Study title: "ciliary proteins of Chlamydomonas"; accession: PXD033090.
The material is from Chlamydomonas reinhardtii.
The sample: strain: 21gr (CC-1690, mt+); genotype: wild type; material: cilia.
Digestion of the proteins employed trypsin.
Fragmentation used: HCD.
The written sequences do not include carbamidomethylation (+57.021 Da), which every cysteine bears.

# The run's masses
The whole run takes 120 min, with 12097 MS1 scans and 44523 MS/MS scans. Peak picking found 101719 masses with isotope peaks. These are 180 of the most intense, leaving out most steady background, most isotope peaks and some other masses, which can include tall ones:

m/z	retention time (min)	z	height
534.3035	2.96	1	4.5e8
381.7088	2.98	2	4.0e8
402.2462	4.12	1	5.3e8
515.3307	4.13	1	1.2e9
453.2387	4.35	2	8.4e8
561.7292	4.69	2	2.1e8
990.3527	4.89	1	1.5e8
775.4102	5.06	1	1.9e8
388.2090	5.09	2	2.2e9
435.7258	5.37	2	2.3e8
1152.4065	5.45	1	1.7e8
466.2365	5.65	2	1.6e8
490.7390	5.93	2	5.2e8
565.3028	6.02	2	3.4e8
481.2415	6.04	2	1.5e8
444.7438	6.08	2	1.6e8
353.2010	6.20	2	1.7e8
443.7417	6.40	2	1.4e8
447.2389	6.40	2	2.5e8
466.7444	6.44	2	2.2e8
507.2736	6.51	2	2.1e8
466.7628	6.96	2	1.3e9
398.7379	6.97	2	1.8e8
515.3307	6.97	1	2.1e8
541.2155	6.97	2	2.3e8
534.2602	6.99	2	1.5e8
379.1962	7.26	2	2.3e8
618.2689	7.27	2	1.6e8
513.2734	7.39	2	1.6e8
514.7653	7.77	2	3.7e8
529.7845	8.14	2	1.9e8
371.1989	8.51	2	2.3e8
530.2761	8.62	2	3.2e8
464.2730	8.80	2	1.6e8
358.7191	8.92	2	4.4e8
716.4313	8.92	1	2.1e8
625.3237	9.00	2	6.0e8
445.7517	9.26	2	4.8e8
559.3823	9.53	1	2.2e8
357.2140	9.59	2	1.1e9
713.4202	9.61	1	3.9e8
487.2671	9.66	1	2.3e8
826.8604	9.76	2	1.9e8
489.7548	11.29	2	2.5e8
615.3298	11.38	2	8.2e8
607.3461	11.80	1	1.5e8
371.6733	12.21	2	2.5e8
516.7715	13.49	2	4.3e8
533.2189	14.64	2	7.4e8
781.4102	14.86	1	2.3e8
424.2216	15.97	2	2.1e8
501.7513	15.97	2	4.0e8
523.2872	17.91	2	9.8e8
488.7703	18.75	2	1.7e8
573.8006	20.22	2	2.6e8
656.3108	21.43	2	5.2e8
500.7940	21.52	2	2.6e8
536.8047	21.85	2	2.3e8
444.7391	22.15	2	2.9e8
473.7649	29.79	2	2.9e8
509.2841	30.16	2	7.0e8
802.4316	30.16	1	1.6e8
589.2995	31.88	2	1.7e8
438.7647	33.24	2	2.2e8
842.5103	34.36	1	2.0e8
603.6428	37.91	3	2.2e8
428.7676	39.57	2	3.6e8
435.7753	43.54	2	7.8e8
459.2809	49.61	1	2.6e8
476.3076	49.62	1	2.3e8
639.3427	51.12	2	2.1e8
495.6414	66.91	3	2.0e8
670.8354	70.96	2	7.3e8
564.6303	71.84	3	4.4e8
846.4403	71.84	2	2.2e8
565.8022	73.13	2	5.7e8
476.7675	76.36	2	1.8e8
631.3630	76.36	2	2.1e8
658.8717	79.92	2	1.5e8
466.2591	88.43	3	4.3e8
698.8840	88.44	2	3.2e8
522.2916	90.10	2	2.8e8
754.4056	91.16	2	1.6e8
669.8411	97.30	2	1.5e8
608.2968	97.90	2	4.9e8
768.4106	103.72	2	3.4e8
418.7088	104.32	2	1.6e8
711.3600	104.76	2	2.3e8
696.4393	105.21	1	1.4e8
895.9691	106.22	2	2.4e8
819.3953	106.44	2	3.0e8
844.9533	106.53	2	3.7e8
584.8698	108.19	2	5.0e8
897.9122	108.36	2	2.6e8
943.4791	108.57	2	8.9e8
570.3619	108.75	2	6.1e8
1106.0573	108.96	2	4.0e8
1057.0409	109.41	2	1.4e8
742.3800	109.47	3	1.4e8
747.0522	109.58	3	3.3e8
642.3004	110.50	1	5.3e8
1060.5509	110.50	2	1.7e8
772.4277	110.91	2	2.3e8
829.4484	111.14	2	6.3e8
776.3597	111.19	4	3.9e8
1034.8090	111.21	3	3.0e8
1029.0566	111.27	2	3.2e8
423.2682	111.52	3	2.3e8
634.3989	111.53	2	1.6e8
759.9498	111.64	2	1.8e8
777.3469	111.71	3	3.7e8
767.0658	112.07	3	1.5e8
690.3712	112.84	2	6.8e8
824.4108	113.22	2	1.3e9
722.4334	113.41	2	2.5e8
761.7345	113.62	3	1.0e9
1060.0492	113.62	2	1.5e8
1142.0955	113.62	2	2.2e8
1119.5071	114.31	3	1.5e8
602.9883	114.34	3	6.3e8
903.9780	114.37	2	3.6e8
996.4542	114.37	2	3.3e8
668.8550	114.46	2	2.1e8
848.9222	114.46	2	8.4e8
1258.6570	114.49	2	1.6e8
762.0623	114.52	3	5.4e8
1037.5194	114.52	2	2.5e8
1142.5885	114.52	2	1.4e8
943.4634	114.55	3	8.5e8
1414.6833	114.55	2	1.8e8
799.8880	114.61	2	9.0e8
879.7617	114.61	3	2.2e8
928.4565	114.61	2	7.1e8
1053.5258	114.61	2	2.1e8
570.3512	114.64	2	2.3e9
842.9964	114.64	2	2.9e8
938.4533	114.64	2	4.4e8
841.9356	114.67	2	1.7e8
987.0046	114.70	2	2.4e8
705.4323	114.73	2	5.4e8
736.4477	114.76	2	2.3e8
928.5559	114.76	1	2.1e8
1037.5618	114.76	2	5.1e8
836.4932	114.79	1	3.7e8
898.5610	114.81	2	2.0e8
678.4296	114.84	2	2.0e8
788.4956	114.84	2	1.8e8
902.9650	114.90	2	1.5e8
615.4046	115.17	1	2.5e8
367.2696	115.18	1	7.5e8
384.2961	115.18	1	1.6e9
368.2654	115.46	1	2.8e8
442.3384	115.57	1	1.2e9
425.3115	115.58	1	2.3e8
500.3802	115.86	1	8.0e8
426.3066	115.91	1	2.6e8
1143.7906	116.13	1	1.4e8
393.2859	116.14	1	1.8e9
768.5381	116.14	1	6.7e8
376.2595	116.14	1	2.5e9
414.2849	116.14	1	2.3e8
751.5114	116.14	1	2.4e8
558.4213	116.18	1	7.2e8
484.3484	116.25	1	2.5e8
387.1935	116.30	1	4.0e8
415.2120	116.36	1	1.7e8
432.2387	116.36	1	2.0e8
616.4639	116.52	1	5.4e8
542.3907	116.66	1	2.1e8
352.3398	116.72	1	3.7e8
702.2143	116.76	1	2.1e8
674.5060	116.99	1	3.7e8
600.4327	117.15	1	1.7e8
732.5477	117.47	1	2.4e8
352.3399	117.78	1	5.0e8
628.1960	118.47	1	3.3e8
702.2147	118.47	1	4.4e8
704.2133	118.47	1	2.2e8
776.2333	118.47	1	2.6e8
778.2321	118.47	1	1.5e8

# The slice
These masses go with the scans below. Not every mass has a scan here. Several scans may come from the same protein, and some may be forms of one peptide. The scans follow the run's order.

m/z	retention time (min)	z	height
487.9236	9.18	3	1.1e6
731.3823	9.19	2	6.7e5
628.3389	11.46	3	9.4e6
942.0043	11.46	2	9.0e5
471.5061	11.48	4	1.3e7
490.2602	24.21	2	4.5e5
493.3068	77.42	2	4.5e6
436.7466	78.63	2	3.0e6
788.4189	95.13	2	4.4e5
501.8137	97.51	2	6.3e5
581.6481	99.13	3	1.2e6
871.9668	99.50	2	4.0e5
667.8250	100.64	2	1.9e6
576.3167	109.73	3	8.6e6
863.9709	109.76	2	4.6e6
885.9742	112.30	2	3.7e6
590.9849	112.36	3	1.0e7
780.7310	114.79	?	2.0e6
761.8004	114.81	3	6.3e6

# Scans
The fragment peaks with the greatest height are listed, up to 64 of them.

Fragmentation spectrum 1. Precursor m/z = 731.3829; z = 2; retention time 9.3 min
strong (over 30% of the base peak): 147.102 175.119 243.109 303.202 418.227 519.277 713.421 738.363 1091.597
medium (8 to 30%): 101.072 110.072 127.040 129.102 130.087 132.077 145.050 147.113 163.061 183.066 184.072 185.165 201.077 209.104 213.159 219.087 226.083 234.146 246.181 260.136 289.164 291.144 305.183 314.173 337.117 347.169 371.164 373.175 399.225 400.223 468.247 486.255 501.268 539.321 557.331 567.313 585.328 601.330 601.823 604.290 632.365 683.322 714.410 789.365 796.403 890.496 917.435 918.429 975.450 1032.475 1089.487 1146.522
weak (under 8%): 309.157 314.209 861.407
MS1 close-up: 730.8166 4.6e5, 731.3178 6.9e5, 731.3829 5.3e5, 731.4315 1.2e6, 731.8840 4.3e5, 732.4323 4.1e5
Match: NQQPVVIHQENR - almost certain, 99%
Peaks accounted for: 101.072 = immonium Q, 110.072 = immonium H, 175.119 = y1, 226.083 = b2-17, 243.109 = b2, 289.164 = y2, 371.164 = b3, 601.330 = y10-18^2, 601.823 = y10-17^2, 683.322 = y5, 796.403 = y6, 1091.597 = y9

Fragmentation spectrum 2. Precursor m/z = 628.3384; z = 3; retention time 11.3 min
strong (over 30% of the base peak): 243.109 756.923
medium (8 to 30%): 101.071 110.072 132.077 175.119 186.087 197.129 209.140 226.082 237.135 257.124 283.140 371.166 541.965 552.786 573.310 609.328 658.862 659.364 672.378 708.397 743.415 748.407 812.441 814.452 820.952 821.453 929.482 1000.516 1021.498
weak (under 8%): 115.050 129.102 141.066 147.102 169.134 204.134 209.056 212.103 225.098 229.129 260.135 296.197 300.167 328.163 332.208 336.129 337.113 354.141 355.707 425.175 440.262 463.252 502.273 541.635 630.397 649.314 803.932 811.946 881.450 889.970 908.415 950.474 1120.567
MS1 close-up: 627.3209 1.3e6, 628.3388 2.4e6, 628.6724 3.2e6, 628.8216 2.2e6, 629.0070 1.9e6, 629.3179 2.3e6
Relative to scan 1, the neutral mass is about 421.24 Da heavier. The peaks in common include scan 1's b2, b3 and y1.
Match: NQQPVVIHQENRPAPR - almost certain, 99%
Peaks accounted for: 101.071 = immonium Q, 110.072 = immonium H, 169.134 = int. PV-28, 175.119 = y1, 197.129 = int. PV, 225.098 = b2-18, 226.082 = b2-17, 229.129 = int. QQ-28, 243.109 = b2, 257.124 = int. QQ, 296.197 = int. PVV, 354.141 = b3-17, 355.707 = y6^2, 371.166 = b3, 440.262 = y4, 552.786 = y9^2, 609.328 = y10^2, 658.862 = y11^2, 659.364 = y11^2 13C, 708.397 = y12^2, 748.407 = y13-17^2, 756.923 = y13^2, 811.946 = y14-18^2, 812.441 = y14-17^2, 820.952 = y14^2, 821.453 = y14^2 13C, 950.474 = y8-17
Further peaks fit a co-eluting peptide: HVLCVGETGTGK (2+), giving 204.134 = y2, 237.135 = b2, 463.252 = y5, 649.314 = y7, 908.415 = y9, 1021.498 = y10, 1120.567 = y11

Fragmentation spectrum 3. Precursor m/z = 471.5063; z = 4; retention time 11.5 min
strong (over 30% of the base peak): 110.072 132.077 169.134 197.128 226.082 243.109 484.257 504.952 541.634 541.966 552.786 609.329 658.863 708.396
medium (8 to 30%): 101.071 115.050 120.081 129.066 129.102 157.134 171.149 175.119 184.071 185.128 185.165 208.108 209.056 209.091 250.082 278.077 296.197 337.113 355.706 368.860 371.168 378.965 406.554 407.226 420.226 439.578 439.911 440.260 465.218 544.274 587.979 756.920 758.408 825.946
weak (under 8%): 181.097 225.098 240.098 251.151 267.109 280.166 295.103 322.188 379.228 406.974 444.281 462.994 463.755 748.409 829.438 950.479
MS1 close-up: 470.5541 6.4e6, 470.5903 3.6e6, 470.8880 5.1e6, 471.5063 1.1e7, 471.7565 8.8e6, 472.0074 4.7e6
The same neutral mass as scan 2, in a different charge state and at about the same time. The peaks in common include that scan's y1, y4, y6^2, y9^2, y10^2, y11^2, y12^2 and y13^2.
Match: NQQPVVIHQENRPAPR - almost certain, 99%
Peaks accounted for: 101.071 = immonium Q, 110.072 = immonium H, 169.134 = int. PV-28, 175.119 = y1, 197.128 = int. PV, 225.098 = b2-18, 226.082 = b2-17, 243.109 = b2, 251.151 = int. IH, 296.197 = int. PVV, 355.706 = y6^2, 368.860 = y9^3, 371.168 = b3, 378.965 = y13^4, 406.554 = y10^3, 420.226 = y7^2, 439.578 = y11^3, 439.911 = y11^3 13C, 440.260 = y4, 484.257 = y8^2, 504.952 = y13^3, 544.274 = y9-17^2, 552.786 = y9^2, 609.329 = y10^2, 658.863 = y11^2, 708.396 = y12^2, 748.409 = y13-17^2, 756.920 = y13^2, 950.479 = y8-17

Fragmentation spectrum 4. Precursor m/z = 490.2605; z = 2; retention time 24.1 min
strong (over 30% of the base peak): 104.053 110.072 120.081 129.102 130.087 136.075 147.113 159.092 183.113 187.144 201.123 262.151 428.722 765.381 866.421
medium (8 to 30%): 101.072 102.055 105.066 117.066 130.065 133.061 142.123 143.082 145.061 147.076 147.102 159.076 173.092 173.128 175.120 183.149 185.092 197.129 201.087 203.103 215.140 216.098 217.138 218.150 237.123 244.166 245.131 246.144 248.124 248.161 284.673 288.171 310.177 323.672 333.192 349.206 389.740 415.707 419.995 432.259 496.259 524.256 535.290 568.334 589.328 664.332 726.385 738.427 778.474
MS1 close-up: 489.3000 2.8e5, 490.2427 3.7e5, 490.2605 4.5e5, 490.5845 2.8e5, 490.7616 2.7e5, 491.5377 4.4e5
Match: ITTEWTTK - almost certain, 99%
Peaks accounted for: 102.055 = immonium E, 129.102 = y1-18, 130.087 = y1-17, 147.113 = y1, 159.092 = immonium W, 187.144 = a2, 197.129 = b2-18, 215.140 = b2, 248.161 = y2, 349.206 = y3, 535.290 = y4, 664.332 = y5, 765.381 = y6, 866.421 = y7

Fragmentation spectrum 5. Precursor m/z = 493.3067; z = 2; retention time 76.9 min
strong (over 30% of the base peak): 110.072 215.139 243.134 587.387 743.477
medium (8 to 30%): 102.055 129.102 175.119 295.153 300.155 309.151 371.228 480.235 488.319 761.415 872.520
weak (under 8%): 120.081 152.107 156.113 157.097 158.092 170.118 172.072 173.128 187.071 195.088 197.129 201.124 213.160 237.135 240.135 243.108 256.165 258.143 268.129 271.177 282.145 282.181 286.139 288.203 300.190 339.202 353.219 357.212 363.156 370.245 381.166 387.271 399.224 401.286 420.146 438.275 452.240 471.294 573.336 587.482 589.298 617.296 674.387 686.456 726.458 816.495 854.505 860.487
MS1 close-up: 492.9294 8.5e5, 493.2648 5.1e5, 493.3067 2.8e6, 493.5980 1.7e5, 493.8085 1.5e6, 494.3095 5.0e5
Match: LEGVVTVLR - almost certain, 99%
Peaks accounted for: 102.055 = immonium E, 129.102 = int. GV-28, 157.097 = int. GV, 158.092 = y1-17, 173.128 = int. VT-28, 175.119 = y1, 187.071 = int. EG, 201.124 = int. VT, 213.160 = int. VL, 215.139 = a2, 243.134 = b2, 256.165 = int. GVV, 268.129 = int. EGV-18, 271.177 = y2-17, 282.145 = b3-18, 282.181 = int. VVT-18, 286.139 = int. EGV, 288.203 = y2, 300.155 = b3, 300.190 = int. VVT, 357.212 = int. GVVT, 370.245 = y3-17, 371.228 = a4, 387.271 = y3, 399.224 = b4, 471.294 = y4-17, 488.319 = y4, 587.387 = y5, 686.456 = y6, 726.458 = y7-17, 743.477 = y7, 854.505 = y8-18, 872.520 = y8
Further peaks fit a co-eluting peptide: HGWVHVSTGDLLR (3+), giving 195.088 = b2, 381.166 = b3, 401.286 = y3, 480.235 = b4, 573.336 = y5, 617.296 = b5, 674.387 = y6, 761.415 = y7, 860.487 = y8

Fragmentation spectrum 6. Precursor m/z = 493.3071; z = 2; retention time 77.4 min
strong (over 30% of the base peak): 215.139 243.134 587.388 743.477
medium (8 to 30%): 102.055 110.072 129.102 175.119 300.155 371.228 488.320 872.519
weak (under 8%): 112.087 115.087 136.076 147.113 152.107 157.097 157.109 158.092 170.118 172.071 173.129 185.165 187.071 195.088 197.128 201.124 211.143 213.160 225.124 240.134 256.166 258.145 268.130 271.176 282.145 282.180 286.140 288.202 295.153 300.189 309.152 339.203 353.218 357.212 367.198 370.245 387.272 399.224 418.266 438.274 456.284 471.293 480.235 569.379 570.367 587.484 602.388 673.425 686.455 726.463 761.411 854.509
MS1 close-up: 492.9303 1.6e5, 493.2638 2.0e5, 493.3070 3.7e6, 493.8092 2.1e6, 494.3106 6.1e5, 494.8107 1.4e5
The same precursor as scan 5. Shared peaks include scan 5's y1, y2, y3, y4, y5, y6, y7 and y8.
Match: LEGVVTVLR - almost certain, 99%
Peaks accounted for: 102.055 = immonium E, 112.087 = immonium R-17, 129.102 = int. GV-28, 157.097 = int. GV, 157.109 = y1-18, 158.092 = y1-17, 173.129 = int. VT-28, 175.119 = y1, 185.165 = int. VL-28, 187.071 = int. EG, 201.124 = int. VT, 213.160 = int. VL, 215.139 = a2, 225.124 = b2-18, 243.134 = b2, 256.166 = int. GVV, 268.130 = int. EGV-18, 271.176 = y2-17, 282.145 = b3-18, 286.140 = int. EGV, 288.202 = y2, 300.155 = b3, 357.212 = int. GVVT, 370.245 = y3-17, 371.228 = a4, 387.272 = y3, 399.224 = b4, 471.293 = y4-17, 488.320 = y4, 569.379 = y5-18, 587.388 = y5, 686.455 = y6, 743.477 = y7, 854.509 = y8-18, 872.519 = y8

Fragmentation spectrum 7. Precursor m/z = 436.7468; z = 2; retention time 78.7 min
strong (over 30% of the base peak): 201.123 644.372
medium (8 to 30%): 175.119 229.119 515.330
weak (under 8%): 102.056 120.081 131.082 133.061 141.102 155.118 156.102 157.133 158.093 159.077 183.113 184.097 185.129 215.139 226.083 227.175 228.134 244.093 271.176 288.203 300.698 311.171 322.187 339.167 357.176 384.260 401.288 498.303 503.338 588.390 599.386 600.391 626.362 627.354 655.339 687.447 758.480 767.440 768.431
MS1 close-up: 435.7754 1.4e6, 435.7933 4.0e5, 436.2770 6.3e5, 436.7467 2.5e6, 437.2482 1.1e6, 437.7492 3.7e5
Match: DIENLLR - almost certain, 99%
Peaks accounted for: 102.056 = immonium E, 158.093 = y1-17, 175.119 = y1, 201.123 = a2, 226.083 = int. EN-18, 227.175 = int. LL, 228.134 = int. NL, 229.119 = b2, 244.093 = int. EN, 271.176 = y2-17, 288.203 = y2, 339.167 = int. IEN-18, 357.176 = int. IEN, 384.260 = y3-17, 401.288 = y3, 498.303 = y4-17, 515.330 = y4, 626.362 = y5-18, 644.372 = y5

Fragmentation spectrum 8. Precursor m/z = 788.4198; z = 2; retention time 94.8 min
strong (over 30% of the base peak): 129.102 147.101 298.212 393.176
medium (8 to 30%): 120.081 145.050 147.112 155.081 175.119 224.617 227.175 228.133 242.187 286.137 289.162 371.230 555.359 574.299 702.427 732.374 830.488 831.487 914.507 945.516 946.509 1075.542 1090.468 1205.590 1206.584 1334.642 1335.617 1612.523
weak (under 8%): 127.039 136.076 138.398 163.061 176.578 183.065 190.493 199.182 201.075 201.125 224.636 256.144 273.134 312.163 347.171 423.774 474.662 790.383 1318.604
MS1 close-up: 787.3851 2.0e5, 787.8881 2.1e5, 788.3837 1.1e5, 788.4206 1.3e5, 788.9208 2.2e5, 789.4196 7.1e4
Match: LKEMEDQFPAVIR - highly likely, 90%
Peaks accounted for: 120.081 = immonium F, 175.119 = y1, 242.187 = b2, 371.230 = b3, 555.359 = y5, 702.427 = y6, 830.488 = y7, 831.487 = y7 13C, 945.516 = y8, 1205.590 = y10, 1334.642 = y11

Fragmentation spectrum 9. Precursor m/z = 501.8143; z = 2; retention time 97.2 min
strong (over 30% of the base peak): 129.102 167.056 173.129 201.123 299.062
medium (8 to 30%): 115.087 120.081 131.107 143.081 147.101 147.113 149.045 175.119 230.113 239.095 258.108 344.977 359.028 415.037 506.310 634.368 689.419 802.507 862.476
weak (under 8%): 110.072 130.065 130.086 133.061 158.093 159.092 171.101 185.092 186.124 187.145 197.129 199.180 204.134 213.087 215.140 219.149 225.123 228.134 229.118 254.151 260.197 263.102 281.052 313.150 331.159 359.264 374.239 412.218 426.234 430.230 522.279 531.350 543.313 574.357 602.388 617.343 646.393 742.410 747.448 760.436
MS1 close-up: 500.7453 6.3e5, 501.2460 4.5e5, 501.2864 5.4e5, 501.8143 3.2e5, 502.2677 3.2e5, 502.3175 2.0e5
Match: SLLSATAVLK - almost certain, 99%
Peaks accounted for: 129.102 = y1-18, 130.086 = y1-17, 147.113 = y1, 173.129 = a2, 201.123 = b2, 260.197 = y2, 331.159 = int. SATA, 359.264 = y3, 531.350 = y5, 602.388 = y6, 689.419 = y7, 802.507 = y8

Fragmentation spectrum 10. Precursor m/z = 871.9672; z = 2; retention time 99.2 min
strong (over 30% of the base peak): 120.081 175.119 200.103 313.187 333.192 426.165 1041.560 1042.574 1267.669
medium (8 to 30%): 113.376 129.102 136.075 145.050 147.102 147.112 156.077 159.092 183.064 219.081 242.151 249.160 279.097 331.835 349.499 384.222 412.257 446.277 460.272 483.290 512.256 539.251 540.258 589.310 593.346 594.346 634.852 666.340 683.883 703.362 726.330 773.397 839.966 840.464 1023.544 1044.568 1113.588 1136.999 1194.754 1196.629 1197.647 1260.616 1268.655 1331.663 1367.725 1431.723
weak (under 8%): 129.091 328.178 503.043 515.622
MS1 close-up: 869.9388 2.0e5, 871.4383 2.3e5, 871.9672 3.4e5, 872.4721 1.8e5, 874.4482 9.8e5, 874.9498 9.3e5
Match: AQLVAM[+15.9949]APIKDEWVR - almost certain, 99%
Peaks accounted for: 159.092 = immonium W, 175.119 = y1, 200.103 = b2, 313.187 = b3, 412.257 = b4, 460.272 = y3, 483.290 = b5, 589.310 = y4, 666.340 = y11^2, 839.966 = p-64^2, 840.464 = p-64^2 13C, 1042.574 = y8, 1113.588 = y9, 1260.616 = y10, 1331.663 = y11

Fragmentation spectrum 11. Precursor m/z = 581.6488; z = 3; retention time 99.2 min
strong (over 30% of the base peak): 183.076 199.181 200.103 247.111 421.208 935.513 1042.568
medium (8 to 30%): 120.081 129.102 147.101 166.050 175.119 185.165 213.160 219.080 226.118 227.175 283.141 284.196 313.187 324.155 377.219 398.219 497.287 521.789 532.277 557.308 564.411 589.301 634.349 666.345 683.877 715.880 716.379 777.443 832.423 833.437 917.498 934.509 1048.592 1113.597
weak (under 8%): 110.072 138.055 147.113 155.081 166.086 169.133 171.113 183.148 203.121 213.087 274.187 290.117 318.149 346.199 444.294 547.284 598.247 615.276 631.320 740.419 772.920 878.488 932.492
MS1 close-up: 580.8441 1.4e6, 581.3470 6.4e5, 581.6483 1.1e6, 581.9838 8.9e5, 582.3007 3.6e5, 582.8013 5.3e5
Same neutral mass as scan 10, at another charge and at about the same time. Shared peaks include scan 10's b2, b3, y1, y4, y8, y9 and y11^2.
Match: AQLVAM[+15.9949]APIKDEWVR - almost certain, 99%
Peaks accounted for: 175.119 = y1, 183.076 = b2-17, 200.103 = b2, 274.187 = y2, 284.196 = int. LVA, 290.117 = int. AM[+15.9949]A, 313.187 = b3, 318.149 = int. VAM[+15.9949], 521.789 = y8^2, 557.308 = y9^2, 589.301 = y4, 666.345 = y11^2, 683.877 = y12-64^2, 715.880 = y12^2, 716.379 = y12^2 13C, 832.423 = y6, 1042.568 = y8, 1113.597 = y9

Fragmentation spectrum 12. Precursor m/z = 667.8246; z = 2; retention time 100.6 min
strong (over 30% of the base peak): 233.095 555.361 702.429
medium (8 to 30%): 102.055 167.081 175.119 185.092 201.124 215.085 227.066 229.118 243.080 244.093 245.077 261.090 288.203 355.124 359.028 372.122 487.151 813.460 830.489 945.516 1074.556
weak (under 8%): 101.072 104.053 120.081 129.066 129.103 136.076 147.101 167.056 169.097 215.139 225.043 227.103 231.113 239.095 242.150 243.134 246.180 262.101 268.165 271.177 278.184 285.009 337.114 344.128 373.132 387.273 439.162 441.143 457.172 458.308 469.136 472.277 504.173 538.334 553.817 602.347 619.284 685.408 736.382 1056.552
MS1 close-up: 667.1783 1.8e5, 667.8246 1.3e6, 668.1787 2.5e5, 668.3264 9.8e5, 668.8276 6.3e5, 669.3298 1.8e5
Against scan 8, this peptide measures about 241.19 Da lighter. The peaks in common include scan 8's y1, y5, y6, y7 and y8.
Match: EMEDQFPAVIR - almost certain, 99%
Peaks accounted for: 101.072 = immonium Q, 102.055 = a1, 104.053 = immonium M, 120.081 = immonium F, 169.097 = int. PA, 175.119 = y1, 227.066 = int. ED-18, 233.095 = a2, 243.080 = b2-18, 244.093 = int. DQ, 245.077 = int. ED, 261.090 = b2, 268.165 = int. PAV, 271.177 = y2-17, 278.184 = y5^2, 288.203 = y2, 355.124 = int. EDQ-18, 372.122 = b3-18, 373.132 = int. EDQ, 387.273 = y3, 458.308 = y4, 487.151 = b4-18, 504.173 = int. MEDQ, 538.334 = y5-17, 555.361 = y5, 685.408 = y6-17, 702.429 = y6, 813.460 = y7-17, 830.489 = y7, 945.516 = y8, 1056.552 = y9-18, 1074.556 = y9

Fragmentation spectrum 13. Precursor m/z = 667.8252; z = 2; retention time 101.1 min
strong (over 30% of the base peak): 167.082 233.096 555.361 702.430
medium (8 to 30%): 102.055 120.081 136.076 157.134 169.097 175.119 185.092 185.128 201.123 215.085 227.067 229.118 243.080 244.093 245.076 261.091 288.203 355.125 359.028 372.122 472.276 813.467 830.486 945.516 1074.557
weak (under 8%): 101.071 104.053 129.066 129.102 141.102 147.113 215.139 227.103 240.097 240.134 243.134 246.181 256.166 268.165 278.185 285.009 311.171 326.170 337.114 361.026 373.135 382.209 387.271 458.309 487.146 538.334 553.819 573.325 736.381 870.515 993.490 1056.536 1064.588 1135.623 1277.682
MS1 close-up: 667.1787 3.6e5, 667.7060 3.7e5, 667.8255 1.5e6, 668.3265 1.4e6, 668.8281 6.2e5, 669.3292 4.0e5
Same precursor as scan 12. Recurring here: that scan's y3, y4, y5, y5^2, y6, y7, y8 and y9.
Match: EMEDQFPAVIR - almost certain, 99%
Peaks accounted for: 101.071 = immonium Q, 102.055 = a1, 104.053 = immonium M, 120.081 = immonium F, 141.102 = int. PA-28, 169.097 = int. PA, 175.119 = y1, 227.067 = int. ED-18, 233.096 = a2, 243.080 = b2-18, 244.093 = int. DQ, 245.076 = int. ED, 261.091 = b2, 268.165 = int. PAV, 278.185 = y5^2, 288.203 = y2, 355.125 = int. EDQ-18, 372.122 = b3-18, 373.135 = int. EDQ, 387.271 = y3, 458.309 = y4, 487.146 = b4-18, 538.334 = y5-17, 555.361 = y5, 702.430 = y6, 813.467 = y7-17, 830.486 = y7, 945.516 = y8, 1074.557 = y9

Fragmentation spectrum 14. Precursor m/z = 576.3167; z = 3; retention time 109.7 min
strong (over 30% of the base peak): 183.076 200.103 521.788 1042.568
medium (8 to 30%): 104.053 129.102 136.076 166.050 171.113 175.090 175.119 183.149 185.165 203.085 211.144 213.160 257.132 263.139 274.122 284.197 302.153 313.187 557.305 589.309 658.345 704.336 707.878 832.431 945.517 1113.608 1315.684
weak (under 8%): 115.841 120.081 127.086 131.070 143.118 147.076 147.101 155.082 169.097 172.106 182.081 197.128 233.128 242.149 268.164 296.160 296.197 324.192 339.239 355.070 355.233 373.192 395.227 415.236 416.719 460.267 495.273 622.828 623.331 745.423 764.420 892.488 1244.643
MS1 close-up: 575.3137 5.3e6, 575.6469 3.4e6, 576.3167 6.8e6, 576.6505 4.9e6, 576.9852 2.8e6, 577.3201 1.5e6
Against scan 10, the neutral mass is about 15.99 Da lighter. Recurring here: scan 10's b2, b3, y1, y3, y4, y8 and y9. Shifted by that mass, divided by the ion's charge: that scan's y10 to 1244.643, y11 to 1315.684, y11^2 to 658.345.
Match: AQLVAMAPIKDEWVR - almost certain, 99%
Peaks accounted for: 104.053 = immonium M, 143.118 = int. VA-28, 169.097 = int. AP, 171.113 = int. VA, 172.106 = a2, 175.090 = int. AM-28, 175.119 = y1, 183.076 = b2-17, 183.149 = int. PI-28, 185.165 = int. LV-28, 200.103 = b2, 203.085 = int. AM, 211.144 = int. PI, 213.160 = int. LV, 242.149 = int. QL, 274.122 = int. AMA, 284.197 = int. LVA, 296.160 = b3-17, 302.153 = int. VAM, 313.187 = b3, 339.239 = int. PIK, 373.192 = int. VAMA, 395.227 = b4-17, 415.236 = int. LVAM, 416.719 = y6^2, 460.267 = y3, 521.788 = y8^2, 557.305 = y9^2, 589.309 = y4, 622.828 = y10^2, 623.331 = y10^2 13C, 658.345 = y11^2, 704.336 = y5, 707.878 = y12^2, 764.420 = y13^2, 832.431 = y6, 945.517 = y7, 1042.568 = y8, 1113.608 = y9, 1244.643 = y10, 1315.684 = y11

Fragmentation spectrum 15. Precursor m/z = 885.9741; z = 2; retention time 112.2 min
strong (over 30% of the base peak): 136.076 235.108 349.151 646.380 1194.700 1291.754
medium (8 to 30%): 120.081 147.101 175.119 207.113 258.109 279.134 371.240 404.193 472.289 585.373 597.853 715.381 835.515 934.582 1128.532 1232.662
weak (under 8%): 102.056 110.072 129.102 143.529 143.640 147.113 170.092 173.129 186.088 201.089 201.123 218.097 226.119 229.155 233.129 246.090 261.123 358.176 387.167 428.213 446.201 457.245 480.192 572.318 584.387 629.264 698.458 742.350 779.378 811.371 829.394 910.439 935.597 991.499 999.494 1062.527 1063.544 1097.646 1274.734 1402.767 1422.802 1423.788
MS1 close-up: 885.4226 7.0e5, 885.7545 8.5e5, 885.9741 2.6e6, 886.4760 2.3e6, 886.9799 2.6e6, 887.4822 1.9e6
Match: YANMPPYVHLLTPVR - almost certain, 99%
Peaks accounted for: 110.072 = immonium H, 136.076 = immonium Y, 175.119 = y1, 186.088 = int. AN, 207.113 = a2, 218.097 = int. NM-28, 233.129 = int. PY-28, 235.108 = b2, 246.090 = int. NM, 261.123 = int. PY, 349.151 = b3, 358.176 = int. PPY, 371.240 = y3, 457.245 = int. PPYV, 472.289 = y4, 480.192 = b4, 585.373 = y5, 597.853 = y10^2, 646.380 = y11^2, 698.458 = y6, 835.515 = y7, 934.582 = y8, 1097.646 = y9, 1194.700 = y10, 1274.734 = y11-17, 1291.754 = y11, 1422.802 = y12

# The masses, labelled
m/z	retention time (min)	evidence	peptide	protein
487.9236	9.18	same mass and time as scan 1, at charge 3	NQQPVVIHQENR	Ion transport domain-containing protein (A0A2K3DA34)
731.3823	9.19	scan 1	NQQPVVIHQENR	Ion transport domain-containing protein (A0A2K3DA34)
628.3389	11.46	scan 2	NQQPVVIHQENRPAPR	Ion transport domain-containing protein (A0A2K3DA34)
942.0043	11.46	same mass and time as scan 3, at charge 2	NQQPVVIHQENRPAPR	Ion transport domain-containing protein (A0A2K3DA34)
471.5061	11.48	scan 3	NQQPVVIHQENRPAPR	Ion transport domain-containing protein (A0A2K3DA34)
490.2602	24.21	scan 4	ITTEWTTK	GPR1/FUN34/yaaH family protein (A8IQG4)
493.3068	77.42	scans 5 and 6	LEGVVTVLR	Ion transport domain-containing protein (A0A2K3DA34)
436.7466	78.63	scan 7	DIENLLR	Ion transport domain-containing protein (A0A2K3DA34)
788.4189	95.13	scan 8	LKEMEDQFPAVIR	Ion transport domain-containing protein (A0A2K3DA34)
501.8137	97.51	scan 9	SLLSATAVLK	UTP--glucose-1-phosphate uridylyltransferase (A8ITF3)
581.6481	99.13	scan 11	AQLVAM[+15.9949]APIKDEWVR	GPR1/FUN34/yaaH family protein (A8IQG4)
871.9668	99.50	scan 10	AQLVAM[+15.9949]APIKDEWVR	GPR1/FUN34/yaaH family protein (A8IQG4)
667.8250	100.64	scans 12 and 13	EMEDQFPAVIR	Ion transport domain-containing protein (A0A2K3DA34)
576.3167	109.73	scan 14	AQLVAMAPIKDEWVR	GPR1/FUN34/yaaH family protein (A8IQG4)
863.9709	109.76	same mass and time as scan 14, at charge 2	AQLVAMAPIKDEWVR	GPR1/FUN34/yaaH family protein (A8IQG4)
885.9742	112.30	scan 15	YANMPPYVHLLTPVR	Ion transport domain-containing protein (A0A2K3DA34)
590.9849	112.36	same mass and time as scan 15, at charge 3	YANMPPYVHLLTPVR	Ion transport domain-containing protein (A0A2K3DA34)
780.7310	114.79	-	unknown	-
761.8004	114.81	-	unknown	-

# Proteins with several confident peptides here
- Scans 1, 2, 3, 5, 6, 7, 8, 12, 13 and 15: 7 peptides of Ion transport domain-containing protein (CHLRE_10g434600v5, A0A2K3DA34). These scans cover residues 1675-1689, 1773-1785 and 1801-1832 of its 1857 residues.
- Scans 4, 10, 11 and 14: 2 peptides of GPR1/FUN34/yaaH family protein (CHLRE_17g700750v5, A8IQG4). These scans cover residues 24-38 and 59-66 of its 223 residues.